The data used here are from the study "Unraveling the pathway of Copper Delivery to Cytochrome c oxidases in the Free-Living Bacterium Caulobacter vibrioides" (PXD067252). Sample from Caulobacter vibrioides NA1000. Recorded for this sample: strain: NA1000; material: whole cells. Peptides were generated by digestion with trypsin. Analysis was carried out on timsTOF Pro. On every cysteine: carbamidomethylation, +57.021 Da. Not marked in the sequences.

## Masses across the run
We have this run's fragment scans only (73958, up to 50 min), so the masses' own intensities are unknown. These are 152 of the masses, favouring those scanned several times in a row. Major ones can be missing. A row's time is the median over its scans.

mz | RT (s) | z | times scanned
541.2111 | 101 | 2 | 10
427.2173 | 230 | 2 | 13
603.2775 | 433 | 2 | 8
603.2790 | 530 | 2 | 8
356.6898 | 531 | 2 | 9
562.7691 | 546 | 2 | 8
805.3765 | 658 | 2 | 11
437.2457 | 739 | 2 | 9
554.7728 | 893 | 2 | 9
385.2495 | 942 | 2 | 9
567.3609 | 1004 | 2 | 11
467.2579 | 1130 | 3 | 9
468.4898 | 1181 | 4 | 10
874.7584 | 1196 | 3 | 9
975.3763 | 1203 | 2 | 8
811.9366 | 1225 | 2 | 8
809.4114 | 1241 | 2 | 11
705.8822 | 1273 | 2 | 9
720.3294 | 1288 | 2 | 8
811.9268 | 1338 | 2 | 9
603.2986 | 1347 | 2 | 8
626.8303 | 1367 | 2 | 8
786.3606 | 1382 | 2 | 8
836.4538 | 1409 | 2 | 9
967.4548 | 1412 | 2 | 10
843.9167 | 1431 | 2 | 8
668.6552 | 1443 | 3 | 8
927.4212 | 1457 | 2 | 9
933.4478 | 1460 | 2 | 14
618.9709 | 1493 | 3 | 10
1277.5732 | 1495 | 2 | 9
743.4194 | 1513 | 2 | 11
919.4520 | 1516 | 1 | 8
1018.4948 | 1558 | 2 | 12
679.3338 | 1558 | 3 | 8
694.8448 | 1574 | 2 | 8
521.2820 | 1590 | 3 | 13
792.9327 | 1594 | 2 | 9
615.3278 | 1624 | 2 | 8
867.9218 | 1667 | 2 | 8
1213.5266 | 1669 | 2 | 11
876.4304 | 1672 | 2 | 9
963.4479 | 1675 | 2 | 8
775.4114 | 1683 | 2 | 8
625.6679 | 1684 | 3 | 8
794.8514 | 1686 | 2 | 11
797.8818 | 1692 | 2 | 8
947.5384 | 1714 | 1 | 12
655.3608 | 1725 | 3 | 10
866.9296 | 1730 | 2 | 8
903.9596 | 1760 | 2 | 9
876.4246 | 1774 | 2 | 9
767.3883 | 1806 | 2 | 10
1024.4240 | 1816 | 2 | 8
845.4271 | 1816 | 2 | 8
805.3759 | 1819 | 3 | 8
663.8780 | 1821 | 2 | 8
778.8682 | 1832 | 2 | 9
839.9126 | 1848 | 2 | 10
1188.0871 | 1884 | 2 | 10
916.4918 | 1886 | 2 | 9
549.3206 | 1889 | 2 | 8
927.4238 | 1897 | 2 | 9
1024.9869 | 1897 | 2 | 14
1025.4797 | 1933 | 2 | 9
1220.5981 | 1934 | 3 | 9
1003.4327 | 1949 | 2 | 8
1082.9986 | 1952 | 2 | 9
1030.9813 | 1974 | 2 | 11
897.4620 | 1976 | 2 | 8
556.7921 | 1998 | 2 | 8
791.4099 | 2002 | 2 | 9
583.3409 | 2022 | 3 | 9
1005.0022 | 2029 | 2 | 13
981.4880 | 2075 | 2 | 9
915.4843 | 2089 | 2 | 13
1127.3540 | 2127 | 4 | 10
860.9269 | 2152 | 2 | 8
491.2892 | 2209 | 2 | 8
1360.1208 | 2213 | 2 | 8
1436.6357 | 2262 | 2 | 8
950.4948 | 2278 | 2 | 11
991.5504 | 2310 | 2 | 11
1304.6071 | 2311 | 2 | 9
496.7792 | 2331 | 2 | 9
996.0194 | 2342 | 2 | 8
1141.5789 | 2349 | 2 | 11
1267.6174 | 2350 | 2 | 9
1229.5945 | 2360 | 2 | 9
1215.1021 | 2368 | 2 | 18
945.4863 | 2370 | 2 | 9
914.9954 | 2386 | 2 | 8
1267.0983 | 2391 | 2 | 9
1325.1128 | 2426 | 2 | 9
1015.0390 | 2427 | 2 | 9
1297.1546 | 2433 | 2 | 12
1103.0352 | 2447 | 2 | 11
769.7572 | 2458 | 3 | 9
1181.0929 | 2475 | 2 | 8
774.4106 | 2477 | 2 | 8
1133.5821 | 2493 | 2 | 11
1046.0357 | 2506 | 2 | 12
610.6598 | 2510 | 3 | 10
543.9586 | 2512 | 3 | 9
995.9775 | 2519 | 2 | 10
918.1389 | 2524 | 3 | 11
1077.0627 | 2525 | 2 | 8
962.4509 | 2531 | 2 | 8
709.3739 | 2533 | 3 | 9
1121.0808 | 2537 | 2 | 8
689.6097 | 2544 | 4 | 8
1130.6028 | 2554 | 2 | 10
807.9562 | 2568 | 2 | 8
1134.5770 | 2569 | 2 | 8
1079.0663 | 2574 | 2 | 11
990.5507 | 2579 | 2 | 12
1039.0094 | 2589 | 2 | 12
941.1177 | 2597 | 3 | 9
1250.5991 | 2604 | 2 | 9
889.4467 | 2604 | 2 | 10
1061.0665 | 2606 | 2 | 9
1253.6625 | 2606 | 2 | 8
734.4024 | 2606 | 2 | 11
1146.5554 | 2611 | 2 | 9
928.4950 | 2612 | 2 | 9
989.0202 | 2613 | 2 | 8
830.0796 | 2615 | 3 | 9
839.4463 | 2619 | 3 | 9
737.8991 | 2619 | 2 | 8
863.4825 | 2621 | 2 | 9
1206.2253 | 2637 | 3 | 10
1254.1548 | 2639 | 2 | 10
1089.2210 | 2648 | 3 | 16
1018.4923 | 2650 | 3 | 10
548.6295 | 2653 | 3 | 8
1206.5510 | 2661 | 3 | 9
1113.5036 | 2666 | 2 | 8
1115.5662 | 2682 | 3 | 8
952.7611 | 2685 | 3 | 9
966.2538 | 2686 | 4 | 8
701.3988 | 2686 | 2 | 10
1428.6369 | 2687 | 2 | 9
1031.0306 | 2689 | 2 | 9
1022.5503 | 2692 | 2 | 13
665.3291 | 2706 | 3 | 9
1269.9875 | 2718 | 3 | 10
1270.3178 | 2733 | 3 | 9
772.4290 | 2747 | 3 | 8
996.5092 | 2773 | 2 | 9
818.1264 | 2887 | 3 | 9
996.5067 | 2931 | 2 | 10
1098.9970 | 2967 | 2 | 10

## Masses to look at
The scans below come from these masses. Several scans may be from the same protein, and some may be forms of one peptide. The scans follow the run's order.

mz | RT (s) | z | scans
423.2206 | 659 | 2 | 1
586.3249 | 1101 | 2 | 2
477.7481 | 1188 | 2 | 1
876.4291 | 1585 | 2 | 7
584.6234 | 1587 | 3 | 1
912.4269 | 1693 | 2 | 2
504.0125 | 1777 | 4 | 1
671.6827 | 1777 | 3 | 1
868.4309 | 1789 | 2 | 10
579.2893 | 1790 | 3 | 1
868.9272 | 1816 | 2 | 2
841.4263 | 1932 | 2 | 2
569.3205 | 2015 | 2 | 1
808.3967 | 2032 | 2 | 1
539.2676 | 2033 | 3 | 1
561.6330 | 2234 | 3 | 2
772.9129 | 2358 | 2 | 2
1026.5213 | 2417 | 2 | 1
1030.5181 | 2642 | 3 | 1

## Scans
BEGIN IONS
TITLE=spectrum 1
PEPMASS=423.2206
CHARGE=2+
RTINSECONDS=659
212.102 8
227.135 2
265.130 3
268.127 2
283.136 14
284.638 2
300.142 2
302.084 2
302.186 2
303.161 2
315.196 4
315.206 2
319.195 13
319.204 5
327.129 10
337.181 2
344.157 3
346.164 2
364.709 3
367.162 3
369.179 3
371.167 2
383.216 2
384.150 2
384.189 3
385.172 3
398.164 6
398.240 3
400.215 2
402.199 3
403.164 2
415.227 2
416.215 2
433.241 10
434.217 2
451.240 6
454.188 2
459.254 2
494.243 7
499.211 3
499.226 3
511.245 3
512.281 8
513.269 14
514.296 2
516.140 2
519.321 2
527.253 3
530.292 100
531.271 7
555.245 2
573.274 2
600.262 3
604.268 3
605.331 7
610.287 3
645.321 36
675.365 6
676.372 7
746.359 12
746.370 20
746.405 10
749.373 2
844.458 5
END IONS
Fragment annotation:
y5: 530.292
y6: 645.321
y7: 746.370
y5-NH3: 513.269
y3: 319.195
internal-DPN: 327.129
y4: 433.241
internal-PN: 212.102
y5-H2O: 512.281
internal-PNAT: 384.189
b5: 527.253
y4-NH3: 416.215
y4-H2O: 415.227
Candidate: VTDPNATK 99%

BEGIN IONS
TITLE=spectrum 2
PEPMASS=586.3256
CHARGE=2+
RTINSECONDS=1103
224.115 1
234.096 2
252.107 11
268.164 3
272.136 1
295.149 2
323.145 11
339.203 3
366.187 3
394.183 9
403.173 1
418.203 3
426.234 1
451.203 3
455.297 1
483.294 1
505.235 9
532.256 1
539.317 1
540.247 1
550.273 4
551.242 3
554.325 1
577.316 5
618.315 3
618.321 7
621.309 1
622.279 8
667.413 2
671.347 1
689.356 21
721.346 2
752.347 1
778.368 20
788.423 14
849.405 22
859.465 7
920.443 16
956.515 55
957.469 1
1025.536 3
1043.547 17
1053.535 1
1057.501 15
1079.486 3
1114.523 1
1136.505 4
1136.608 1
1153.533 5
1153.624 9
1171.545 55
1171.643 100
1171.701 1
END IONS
Fragment annotation:
prec: 1171.643
y10: 956.515
y7: 689.356
y11: 1043.547
y8: 788.423
y5: 505.235
y9: 859.465
y6: 618.321
prec-H2O 2+: 577.316
y4: 418.203
y11-H2O: 1025.536
internal-PAVA: 339.203
internal-PAV: 268.164
b7: 667.413
b5: 483.294
a5: 455.297
internal-PAVALS: 539.317
y7-H2O: 671.347
b6: 554.325
b10-NH3 2+: 426.234
Candidate: KSPAVALSGGER 99%
Probable second peptide in the scan: GGHAAGVAMMNR (2+, m/z 586.28): b3 252.107, b4 323.145, b5 394.183, b6 451.203, b7 550.273, y4 551.242, b8 621.309, y5 622.279, y6 721.346, b9 752.347, y7 778.368, y8 849.405, y9 920.443, y10 1057.501, y11 1114.523

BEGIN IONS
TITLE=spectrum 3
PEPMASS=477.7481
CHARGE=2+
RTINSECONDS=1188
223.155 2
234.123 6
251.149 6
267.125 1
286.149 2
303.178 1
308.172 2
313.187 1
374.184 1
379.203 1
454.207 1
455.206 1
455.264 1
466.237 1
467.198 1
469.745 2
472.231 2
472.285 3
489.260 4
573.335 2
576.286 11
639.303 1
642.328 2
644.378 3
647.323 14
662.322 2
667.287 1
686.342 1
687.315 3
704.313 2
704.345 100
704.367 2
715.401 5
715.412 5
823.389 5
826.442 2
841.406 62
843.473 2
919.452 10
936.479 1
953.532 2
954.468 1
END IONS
Fragment annotation:
y7: 704.345
y8: 841.406
y6: 647.323
y5: 576.286
b2: 251.149
y8-H2O: 823.389
y4: 489.260
y7-NH3: 687.315
y4-NH3: 472.231
b3: 308.172
y3-NH3: 286.149
a2: 223.155
y7-H2O: 686.342
y3: 303.178
b5: 466.237
b4: 379.203
Candidate: IHGASWGAR 99%

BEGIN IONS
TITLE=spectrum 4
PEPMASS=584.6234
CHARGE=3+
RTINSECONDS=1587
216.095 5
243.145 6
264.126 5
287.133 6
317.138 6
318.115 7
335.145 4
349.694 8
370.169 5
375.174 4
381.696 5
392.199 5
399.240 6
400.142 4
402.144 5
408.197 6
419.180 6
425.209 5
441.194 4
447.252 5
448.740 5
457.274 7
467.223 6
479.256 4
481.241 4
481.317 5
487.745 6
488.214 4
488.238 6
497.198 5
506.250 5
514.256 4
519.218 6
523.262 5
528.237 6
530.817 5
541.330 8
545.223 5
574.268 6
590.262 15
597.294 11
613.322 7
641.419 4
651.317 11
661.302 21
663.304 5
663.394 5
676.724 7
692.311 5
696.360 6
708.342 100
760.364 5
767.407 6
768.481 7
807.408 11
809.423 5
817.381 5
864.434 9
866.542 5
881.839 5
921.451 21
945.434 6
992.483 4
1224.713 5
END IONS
Fragment annotation:
y7: 708.342
b8: 661.302
y10: 921.451
b7: 590.262
y6: 651.317
y8: 807.408
b8-CH4SO: 597.294
y9: 864.434
y11-NH3 2+: 488.238
b12: 945.434
internal-SGAA: 287.133
b10-CH4SO: 767.407
b6: 519.218
b9: 760.364
y4: 523.262
internal-SGA: 216.095
y3-NH3: 392.199
b4: 375.174
y11: 992.483
Candidate: GAM(+15.99)VSGAAVAGGVGGANYAR 99%

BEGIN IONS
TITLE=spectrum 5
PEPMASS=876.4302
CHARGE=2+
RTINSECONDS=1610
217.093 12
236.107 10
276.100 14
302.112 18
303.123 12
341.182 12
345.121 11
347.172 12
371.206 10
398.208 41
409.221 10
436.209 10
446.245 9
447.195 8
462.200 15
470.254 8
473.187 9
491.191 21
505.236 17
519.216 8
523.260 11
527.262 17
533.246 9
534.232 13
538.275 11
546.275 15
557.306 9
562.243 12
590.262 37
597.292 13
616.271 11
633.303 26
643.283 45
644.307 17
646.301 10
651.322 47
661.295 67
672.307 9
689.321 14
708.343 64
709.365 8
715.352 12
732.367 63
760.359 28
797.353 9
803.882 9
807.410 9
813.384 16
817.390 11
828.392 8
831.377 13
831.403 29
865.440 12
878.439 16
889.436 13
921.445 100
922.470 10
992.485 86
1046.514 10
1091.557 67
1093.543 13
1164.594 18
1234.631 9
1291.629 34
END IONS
The same neutral mass as scan 4, in a different charge state and at about the same time. Recurring here: that scan's b8, b9, y4, y6, y7, y8, y10 and y11.
Fragment annotation:
y10: 921.445
y11: 992.485
b8: 661.295
y12: 1091.557
y7: 708.343
a9: 732.367
y6: 651.322
b8-H2O: 643.283
b7: 590.262
b10: 831.403
b9: 760.359
a8: 633.303
b10-H2O: 813.384
b5: 462.200
y12 2+: 546.275
b3: 276.100
y4: 523.260
y3: 409.221
y18-NH3 2+: 803.882
y8: 807.410
b6: 519.216
Candidate: GAM(+15.99)VSGAAVAGGVGGANYAR 99%

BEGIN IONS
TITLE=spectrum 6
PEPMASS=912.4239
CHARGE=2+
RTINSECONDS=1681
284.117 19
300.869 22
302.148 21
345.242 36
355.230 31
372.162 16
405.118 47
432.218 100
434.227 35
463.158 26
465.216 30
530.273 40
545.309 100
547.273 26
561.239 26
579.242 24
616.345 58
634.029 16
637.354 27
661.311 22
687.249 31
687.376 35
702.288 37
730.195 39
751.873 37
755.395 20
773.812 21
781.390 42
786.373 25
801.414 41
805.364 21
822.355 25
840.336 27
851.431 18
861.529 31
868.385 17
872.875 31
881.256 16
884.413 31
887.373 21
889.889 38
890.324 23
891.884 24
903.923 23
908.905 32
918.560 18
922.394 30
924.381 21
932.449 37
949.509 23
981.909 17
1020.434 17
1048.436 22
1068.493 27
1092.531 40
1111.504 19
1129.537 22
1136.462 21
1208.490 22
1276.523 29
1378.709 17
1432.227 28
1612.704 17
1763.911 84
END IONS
Fragment annotation:
y5: 545.309
y4: 432.218
y6: 616.345
y8: 801.414
y7: 687.376
b9: 922.394
b6-H2O: 561.239
b6: 579.242
prec-NH3 2+: 903.923
b12: 1208.490
y16 2+: 805.364
Candidate: VDSYGGVDETNAAIGQ(+0.98)AR 85%

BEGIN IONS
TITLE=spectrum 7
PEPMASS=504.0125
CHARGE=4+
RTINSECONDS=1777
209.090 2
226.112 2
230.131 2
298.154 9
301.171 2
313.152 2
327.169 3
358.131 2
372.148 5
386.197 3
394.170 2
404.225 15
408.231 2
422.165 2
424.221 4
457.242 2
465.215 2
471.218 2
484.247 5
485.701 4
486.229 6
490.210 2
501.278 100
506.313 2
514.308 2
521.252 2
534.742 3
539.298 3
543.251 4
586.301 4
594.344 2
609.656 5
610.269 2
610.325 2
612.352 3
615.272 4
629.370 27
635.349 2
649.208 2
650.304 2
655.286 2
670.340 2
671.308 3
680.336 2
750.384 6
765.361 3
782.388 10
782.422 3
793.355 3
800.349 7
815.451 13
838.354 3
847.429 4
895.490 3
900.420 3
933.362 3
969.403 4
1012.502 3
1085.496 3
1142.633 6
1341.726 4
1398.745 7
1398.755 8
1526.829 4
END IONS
Fragment annotation:
y5: 501.278
y6: 629.370
y4: 404.225
y7: 815.451
y13: 1398.745
y10: 1142.633
y5-NH3: 484.247
y17 3+: 609.656
y12: 1341.726
b10 2+: 543.251
b9-NH3: 969.403
y14: 1526.829
y6-NH3: 612.352
internal-PGAT: 327.169
b10-NH3 2+: 534.742
b10: 1085.496
a2: 230.131
y7 2+: 408.231
b6-NH3: 655.286
y9 2+: 514.308
Candidate: WANDKGQADVLWKPGATR 99%

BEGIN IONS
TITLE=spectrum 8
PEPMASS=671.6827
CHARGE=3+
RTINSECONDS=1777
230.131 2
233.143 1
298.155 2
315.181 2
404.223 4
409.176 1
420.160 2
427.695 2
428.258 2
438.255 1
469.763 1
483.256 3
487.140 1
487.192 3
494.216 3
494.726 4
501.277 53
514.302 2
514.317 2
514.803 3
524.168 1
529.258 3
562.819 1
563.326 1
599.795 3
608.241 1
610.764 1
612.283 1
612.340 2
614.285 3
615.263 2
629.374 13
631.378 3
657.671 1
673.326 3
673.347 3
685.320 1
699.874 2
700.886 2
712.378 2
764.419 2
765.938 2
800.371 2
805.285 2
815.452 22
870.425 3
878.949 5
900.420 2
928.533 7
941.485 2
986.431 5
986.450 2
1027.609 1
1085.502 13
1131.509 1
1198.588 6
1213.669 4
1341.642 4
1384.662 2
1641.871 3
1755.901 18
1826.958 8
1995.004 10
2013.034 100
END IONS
Same neutral mass as scan 7, in a different charge state and at about the same time. Shared peaks include scan 7's b10, y4, y5, y6, y7 and y9 2+.
Fragment annotation:
prec: 2013.034
y5: 501.277
y7: 815.452
y16: 1755.901
y6: 629.374
b10: 1085.502
y17: 1826.958
y8: 928.533
b11: 1198.588
b9: 986.431
y4: 404.223
y11: 1213.669
b4: 487.192
y15: 1641.871
b11 2+: 599.795
internal-WK: 315.181
b7: 800.371
y13 2+: 699.874
y9 2+: 514.302
b12: 1384.662
a2: 230.131
b8-NH3 2+: 427.695
y6-NH3: 612.340
y9: 1027.609
y10-H2O 2+: 562.819
Candidate: WANDKGQADVLWKPGATR 99%

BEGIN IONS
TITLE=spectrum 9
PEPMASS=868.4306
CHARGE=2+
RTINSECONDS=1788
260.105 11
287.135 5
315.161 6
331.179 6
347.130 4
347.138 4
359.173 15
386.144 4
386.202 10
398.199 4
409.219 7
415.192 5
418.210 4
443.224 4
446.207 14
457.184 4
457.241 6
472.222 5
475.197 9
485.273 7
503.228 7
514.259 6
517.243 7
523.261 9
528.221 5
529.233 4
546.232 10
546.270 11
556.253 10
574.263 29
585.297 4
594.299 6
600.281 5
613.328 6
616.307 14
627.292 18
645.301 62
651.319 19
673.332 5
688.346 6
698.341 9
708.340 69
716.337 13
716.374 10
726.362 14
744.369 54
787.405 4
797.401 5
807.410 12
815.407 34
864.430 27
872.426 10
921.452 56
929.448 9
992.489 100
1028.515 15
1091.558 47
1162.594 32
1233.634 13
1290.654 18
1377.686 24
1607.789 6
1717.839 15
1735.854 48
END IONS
Against scan 5, this peptide measures about 16.00 Da lighter. The peaks in common include that scan's y3, y4, y6, y7, y8, y10, y11 and y12. Moved by the same mass: scan 5's b3 to 260.105, b5 to 446.207, b6 to 503.228, b7 to 574.263, b8 to 645.301.
Fragment annotation:
y11: 992.489
y7: 708.340
b8: 645.301
y10: 921.452
b9: 744.369
prec: 1735.854
y12: 1091.558
b10: 815.407
y13: 1162.594
b7: 574.263
y9: 864.430
y16: 1377.686
y6: 651.319
b8-H2O: 627.292
y15: 1290.654
b4: 359.173
b13: 1028.515
b9-H2O: 726.362
b5: 446.207
y14: 1233.634
y8: 807.410
a7: 546.270
b3: 260.105
b7-H2O: 556.253
b11: 872.426
a9: 716.374
y4: 523.261
b12: 929.448
b6: 503.228
y3: 409.219
a4: 331.179
y5: 594.299
y18: 1607.789
b10-H2O: 797.401
internal-SGAA: 287.135
a5: 418.210
Candidate: GAMVSGAAVAGGVGGANYAR 99%

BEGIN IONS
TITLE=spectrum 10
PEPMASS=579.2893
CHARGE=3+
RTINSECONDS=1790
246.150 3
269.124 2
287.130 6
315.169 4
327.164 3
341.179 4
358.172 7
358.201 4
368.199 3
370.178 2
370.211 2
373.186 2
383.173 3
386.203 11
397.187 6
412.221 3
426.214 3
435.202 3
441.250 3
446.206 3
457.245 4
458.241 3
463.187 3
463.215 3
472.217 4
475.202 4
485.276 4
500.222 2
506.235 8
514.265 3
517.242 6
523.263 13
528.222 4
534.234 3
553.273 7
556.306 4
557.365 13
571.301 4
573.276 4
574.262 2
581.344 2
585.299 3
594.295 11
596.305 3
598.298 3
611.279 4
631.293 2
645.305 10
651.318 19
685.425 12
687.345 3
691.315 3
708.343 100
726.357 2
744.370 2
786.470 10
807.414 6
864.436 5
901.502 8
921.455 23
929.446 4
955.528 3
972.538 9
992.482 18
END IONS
Same neutral mass as scan 9, in a different charge state and at about the same time. Recurring here: that scan's y4, y5, y6, y7, y8, y9, y10 and y11.
Fragment annotation:
y7: 708.343
y10: 921.455
y6: 651.318
y11: 992.482
y4: 523.263
y5: 594.295
b8: 645.305
y4-NH3: 506.235
y8: 807.414
y9: 864.436
b12: 929.446
prec-H2O 3+: 573.276
y7-NH3: 691.315
b5: 446.206
b9-H2O: 726.357
b9: 744.370
b7: 574.262
Candidate: GAMVSGAAVAGGVGGANYAR 99%
Probable second peptide in the scan: ALADTGAPVTLK (2+, m/z 578.83): y5 557.365, y7 685.425, y8 786.470, y9 901.502, y10 972.538

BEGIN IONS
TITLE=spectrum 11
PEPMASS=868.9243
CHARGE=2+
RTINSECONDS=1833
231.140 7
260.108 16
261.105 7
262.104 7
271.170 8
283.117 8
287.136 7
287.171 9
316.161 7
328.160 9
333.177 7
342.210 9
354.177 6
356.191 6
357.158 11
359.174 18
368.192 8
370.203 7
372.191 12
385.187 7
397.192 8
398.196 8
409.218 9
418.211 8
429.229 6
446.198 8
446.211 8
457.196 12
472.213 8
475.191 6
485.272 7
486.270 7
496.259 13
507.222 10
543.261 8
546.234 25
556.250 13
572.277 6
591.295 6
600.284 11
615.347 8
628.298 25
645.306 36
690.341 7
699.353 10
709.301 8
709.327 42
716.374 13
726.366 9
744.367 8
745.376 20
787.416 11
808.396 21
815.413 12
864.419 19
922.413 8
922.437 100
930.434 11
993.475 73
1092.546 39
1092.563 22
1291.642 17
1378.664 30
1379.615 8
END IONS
Compared with scan 9, this peptide measures about 0.99 Da heavier. Shared peaks include that scan's b3, b4, b5, b8, b9, b10 and y3. Moved by the same mass: scan 9's y7 to 709.327, y8 to 808.396, y10 to 922.437, y11 to 993.475, y12 to 1092.546.
Fragment annotation:
y10: 922.437
y11: 993.475
y7: 709.327
y12: 1092.546
b8: 645.306
y16: 1378.664
y8: 808.396
b4: 359.174
y15: 1291.642
b3: 260.108
b7-H2O: 556.250
a9: 716.374
b10: 815.413
a10: 787.416
y4-NH3: 507.222
y3: 409.218
b9-H2O: 726.366
a5: 418.211
b5: 446.211
b9: 744.367
internal-SGAA: 287.136
Candidate: GAMVSGAAVAGGVGGAN(+0.98)YAR 85%

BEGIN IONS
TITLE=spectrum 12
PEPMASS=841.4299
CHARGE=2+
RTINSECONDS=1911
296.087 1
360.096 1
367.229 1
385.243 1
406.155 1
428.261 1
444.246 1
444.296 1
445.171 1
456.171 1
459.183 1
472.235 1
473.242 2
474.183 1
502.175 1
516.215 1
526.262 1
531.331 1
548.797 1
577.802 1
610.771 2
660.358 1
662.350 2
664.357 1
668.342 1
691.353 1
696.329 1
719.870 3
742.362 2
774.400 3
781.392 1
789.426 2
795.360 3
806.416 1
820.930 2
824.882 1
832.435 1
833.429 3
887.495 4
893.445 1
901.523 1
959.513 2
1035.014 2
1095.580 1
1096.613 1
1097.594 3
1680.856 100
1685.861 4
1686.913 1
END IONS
Fragment annotation: no ion series assigned
Candidate: none found

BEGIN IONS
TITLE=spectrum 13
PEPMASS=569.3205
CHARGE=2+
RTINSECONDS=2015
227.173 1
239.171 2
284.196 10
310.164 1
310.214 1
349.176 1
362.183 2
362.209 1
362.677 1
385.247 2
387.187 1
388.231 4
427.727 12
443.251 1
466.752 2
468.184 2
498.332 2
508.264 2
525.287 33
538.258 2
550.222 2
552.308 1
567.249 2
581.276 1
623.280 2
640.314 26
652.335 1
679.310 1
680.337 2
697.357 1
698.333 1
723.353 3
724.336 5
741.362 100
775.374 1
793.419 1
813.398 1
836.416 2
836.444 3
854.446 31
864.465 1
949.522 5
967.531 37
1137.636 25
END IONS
Fragment annotation:
y6: 741.362
y8: 967.531
y4: 525.287
y7: 854.446
y5: 640.314
prec: 1137.636
y7 2+: 427.727
b3: 284.196
y6-NH3: 724.336
y8-H2O: 949.522
y3: 388.231
y6-H2O: 723.353
y7-H2O: 836.444
internal-TDHN: 468.184
y6-H2O 2+: 362.183
y4-NH3: 508.264
b5: 498.332
internal-LITD: 443.251
b8: 864.465
y6-NH3 2+: 362.677
internal-IL: 227.173
Candidate: GILITDHNVR 99%

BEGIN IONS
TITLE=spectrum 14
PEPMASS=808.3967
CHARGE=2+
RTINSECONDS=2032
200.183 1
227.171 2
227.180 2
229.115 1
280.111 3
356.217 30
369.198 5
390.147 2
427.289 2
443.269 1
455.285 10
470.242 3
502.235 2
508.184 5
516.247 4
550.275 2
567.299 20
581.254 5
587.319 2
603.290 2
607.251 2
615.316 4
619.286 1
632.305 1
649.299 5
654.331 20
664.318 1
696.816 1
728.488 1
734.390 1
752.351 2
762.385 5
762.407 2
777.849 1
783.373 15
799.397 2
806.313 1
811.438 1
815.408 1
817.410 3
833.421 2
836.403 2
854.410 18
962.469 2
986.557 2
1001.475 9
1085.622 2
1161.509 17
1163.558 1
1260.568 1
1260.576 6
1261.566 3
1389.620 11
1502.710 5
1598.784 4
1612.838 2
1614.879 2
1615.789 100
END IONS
Fragment annotation:
prec: 1615.789
b3: 356.217
y5: 567.299
y6: 654.331
y8: 854.410
y10: 1161.509
y7: 783.373
y12: 1389.620
b4: 455.285
y9: 1001.475
y11: 1260.576
y3: 369.198
b6: 762.385
internal-CFAE: 508.184
y10 2+: 581.254
y13: 1502.710
b5: 615.316
y4: 470.242
prec-H2O 2+: 799.397
a5: 587.319
y8-H2O: 836.403
internal-LEVC: 502.235
b7: 833.421
b8: 962.469
a4: 427.289
y5-NH3: 550.275
b7-H2O: 815.408
a6: 734.390
Candidate: LLEVCFAESPTHGR 99%

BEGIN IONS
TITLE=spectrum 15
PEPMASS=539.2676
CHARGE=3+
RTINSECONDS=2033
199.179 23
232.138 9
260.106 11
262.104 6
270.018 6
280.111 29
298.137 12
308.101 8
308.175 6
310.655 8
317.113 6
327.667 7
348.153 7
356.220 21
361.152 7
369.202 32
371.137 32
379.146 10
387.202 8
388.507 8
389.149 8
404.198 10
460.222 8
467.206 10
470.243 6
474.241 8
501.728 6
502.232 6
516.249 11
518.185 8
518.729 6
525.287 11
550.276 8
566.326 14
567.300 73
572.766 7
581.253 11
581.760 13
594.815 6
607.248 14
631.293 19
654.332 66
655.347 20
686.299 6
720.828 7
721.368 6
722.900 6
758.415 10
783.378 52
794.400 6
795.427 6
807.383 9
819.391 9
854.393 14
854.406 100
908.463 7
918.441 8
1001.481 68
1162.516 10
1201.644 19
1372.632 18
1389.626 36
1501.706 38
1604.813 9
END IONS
The same neutral mass as scan 14, in a different charge state and at about the same time. Shared peaks include scan 14's y4, y5, y6, y7, y8, y9, y10 2+ and y12.
Fragment annotation:
y8: 854.406
y5: 567.300
y9: 1001.481
y6: 654.332
y7: 783.378
y12: 1389.626
internal-EVC-H2O: 371.137
y3: 369.202
a2: 199.179
b3: 356.220
y10 2+ isotope: 581.760
internal-VC: 260.106
y10 2+: 581.253
internal-CFA: 379.146
y2: 232.138
y5-NH3: 550.276
internal-EVC: 389.149
y6 2+: 327.667
internal-FAE: 348.153
internal-LEVC: 502.232
y12-H2O 2+: 686.299
y4: 470.243
Candidate: LLEVCFAESPTHGR 99%

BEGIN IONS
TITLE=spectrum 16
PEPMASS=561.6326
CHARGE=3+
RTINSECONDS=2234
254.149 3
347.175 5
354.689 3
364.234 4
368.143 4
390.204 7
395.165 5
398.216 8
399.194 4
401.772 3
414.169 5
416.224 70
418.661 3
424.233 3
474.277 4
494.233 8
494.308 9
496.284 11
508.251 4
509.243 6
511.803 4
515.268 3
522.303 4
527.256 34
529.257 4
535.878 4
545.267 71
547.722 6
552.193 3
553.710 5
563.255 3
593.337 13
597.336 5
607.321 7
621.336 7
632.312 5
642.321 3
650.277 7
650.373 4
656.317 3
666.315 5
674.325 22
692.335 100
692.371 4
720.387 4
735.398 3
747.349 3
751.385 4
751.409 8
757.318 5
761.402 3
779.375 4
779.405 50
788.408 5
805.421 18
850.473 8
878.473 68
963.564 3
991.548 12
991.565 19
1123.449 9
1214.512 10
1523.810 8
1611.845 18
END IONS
Fragment annotation:
y6: 692.335
y5: 545.267
y4: 416.224
b9: 878.473
b8: 779.405
y5-H2O: 527.256
y6-H2O: 674.325
b10: 991.565
y15: 1611.845
y7: 805.421
b6: 593.337
b10 2+: 496.284
a5: 494.308
a9: 850.473
a8: 751.409
y4-H2O: 398.216
b8 2+: 390.204
internal-HAGE: 395.165
internal-IIH: 364.234
y4-NH3: 399.194
b5: 522.303
b8-H2O: 761.402
a10: 963.564
b3-H2O: 254.149
Candidate: ASIIHAGEVLFEGSPR 99%

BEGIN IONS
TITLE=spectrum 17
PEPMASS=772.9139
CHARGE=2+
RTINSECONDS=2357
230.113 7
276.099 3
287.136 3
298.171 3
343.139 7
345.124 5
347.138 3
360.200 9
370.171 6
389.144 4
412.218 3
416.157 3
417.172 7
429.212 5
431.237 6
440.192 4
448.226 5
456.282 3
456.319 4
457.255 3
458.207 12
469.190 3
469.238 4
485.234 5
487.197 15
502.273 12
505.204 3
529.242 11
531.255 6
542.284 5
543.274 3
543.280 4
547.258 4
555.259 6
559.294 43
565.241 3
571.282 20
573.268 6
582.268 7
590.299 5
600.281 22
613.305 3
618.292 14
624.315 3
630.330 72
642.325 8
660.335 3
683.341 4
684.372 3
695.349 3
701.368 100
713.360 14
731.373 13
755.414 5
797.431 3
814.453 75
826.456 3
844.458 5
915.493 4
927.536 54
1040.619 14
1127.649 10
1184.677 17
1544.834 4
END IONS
Fragment annotation: no ion series assigned
Candidate: none found

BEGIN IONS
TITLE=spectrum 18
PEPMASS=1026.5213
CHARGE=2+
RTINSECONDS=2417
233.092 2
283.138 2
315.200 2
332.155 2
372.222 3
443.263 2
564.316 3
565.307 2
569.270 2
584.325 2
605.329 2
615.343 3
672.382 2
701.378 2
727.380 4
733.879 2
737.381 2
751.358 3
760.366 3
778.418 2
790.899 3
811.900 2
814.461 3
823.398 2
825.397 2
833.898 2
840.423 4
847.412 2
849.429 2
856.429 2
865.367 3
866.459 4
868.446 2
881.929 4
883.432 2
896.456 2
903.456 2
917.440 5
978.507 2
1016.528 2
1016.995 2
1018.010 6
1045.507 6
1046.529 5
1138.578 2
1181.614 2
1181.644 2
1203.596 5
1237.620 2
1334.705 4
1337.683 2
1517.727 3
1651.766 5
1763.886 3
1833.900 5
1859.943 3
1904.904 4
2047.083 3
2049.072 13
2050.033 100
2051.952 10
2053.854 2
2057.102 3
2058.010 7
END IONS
Fragment annotation:
prec-NH3 2+: 1018.010
b10: 1203.596
b6: 727.380
b5: 564.316
y5: 615.343
b16-H2O: 1859.943
b7: 856.429
y6: 778.418
Candidate: IHEAIYETFVAYPLETR 90%

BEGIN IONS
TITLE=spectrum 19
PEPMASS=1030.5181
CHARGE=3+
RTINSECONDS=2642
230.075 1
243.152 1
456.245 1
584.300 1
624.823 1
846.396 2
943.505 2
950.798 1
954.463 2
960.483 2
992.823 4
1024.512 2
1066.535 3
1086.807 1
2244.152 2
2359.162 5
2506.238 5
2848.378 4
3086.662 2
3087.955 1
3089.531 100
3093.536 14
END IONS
Fragment annotation:
prec: 3089.531
y22: 2506.238
y21: 2359.162
y25: 2848.378
y26 3+: 992.823
b7: 846.396
y20: 2244.152
prec-H2O 3+: 1024.512
y10 2+: 624.823
b5: 584.300
Candidate: IQNDLFDLGADLATPEQHGKPEWEPLR 60%

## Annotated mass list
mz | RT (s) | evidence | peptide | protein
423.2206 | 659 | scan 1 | VTDPNATK | AlphaE superfamily protein (A0A0H3C9Z8)
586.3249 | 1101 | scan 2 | KSPAVALSGGER | Lipopolysaccharide export system ATP-binding protein LptB (A0A0H3CCX7)
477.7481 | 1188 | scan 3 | IHGASWGAR | cdzD
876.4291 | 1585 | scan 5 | GAM(+15.99)VSGAAVAGGVGGANYAR | cdzD
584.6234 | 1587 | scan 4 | GAM(+15.99)VSGAAVAGGVGGANYAR | cdzD
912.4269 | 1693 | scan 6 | VDSYGGVDETNAAIGQ(+0.98)AR | Corrinoid adenosyltransferase (A0A0H3C685)
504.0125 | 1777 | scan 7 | WANDKGQADVLWKPGATR | Corrinoid adenosyltransferase (A0A0H3C685)
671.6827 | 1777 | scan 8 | WANDKGQADVLWKPGATR | Corrinoid adenosyltransferase (A0A0H3C685)
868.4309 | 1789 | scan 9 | GAMVSGAAVAGGVGGANYAR | cdzD
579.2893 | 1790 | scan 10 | GAMVSGAAVAGGVGGANYAR | cdzD
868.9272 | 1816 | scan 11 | GAMVSGAAVAGGVGGAN(+0.98)YAR | cdzD
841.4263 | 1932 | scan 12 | unknown | -
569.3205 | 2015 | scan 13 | GILITDHNVR | Lipopolysaccharide export system ATP-binding protein LptB (A0A0H3CCX7)
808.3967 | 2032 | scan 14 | LLEVCFAESPTHGR | AlphaE superfamily protein (A0A0H3C9Z8)
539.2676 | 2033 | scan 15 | LLEVCFAESPTHGR | AlphaE superfamily protein (A0A0H3C9Z8)
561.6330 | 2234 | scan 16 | ASIIHAGEVLFEGSPR | Lipopolysaccharide export system ATP-binding protein LptB (A0A0H3CCX7)
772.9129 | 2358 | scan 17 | unknown | -
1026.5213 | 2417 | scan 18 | IHEAIYETFVAYPLETR | AlphaE superfamily protein (A0A0H3C9Z8)
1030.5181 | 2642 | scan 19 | IQNDLFDLGADLATPEQHGKPEWEPLR (uncertain) | Corrinoid adenosyltransferase (A0A0H3C685), if the peptide is right

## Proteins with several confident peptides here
- Scans 1, 14, 15 and 18: 3 peptides of AlphaE superfamily protein (CCNA_01673, A0A0H3C9Z8). These scans cover residues 113-120, 172-185 and 296-312 of its 315 residues.
- Scans 2, 13 and 16: 3 peptides of Lipopolysaccharide export system ATP-binding protein LptB (CCNA_03714, A0A0H3CCX7). These scans cover residues 138-149, 195-204 and 213-228 of its 252 residues.
- Scans 3, 4, 5, 9, 10 and 11: 2 peptides of Killing protein CdzD (cdzD, A0A0H3J1I9). These scans cover residues 19-38 and 41-49 of its 84 residues.
- Scans 6, 7 and 8: 2 peptides of Corrinoid adenosyltransferase (CCNA_00766, A0A0H3C685). These scans cover residues 32-49 and 175-192 of its 192 residues. Scan 19 may belong here too.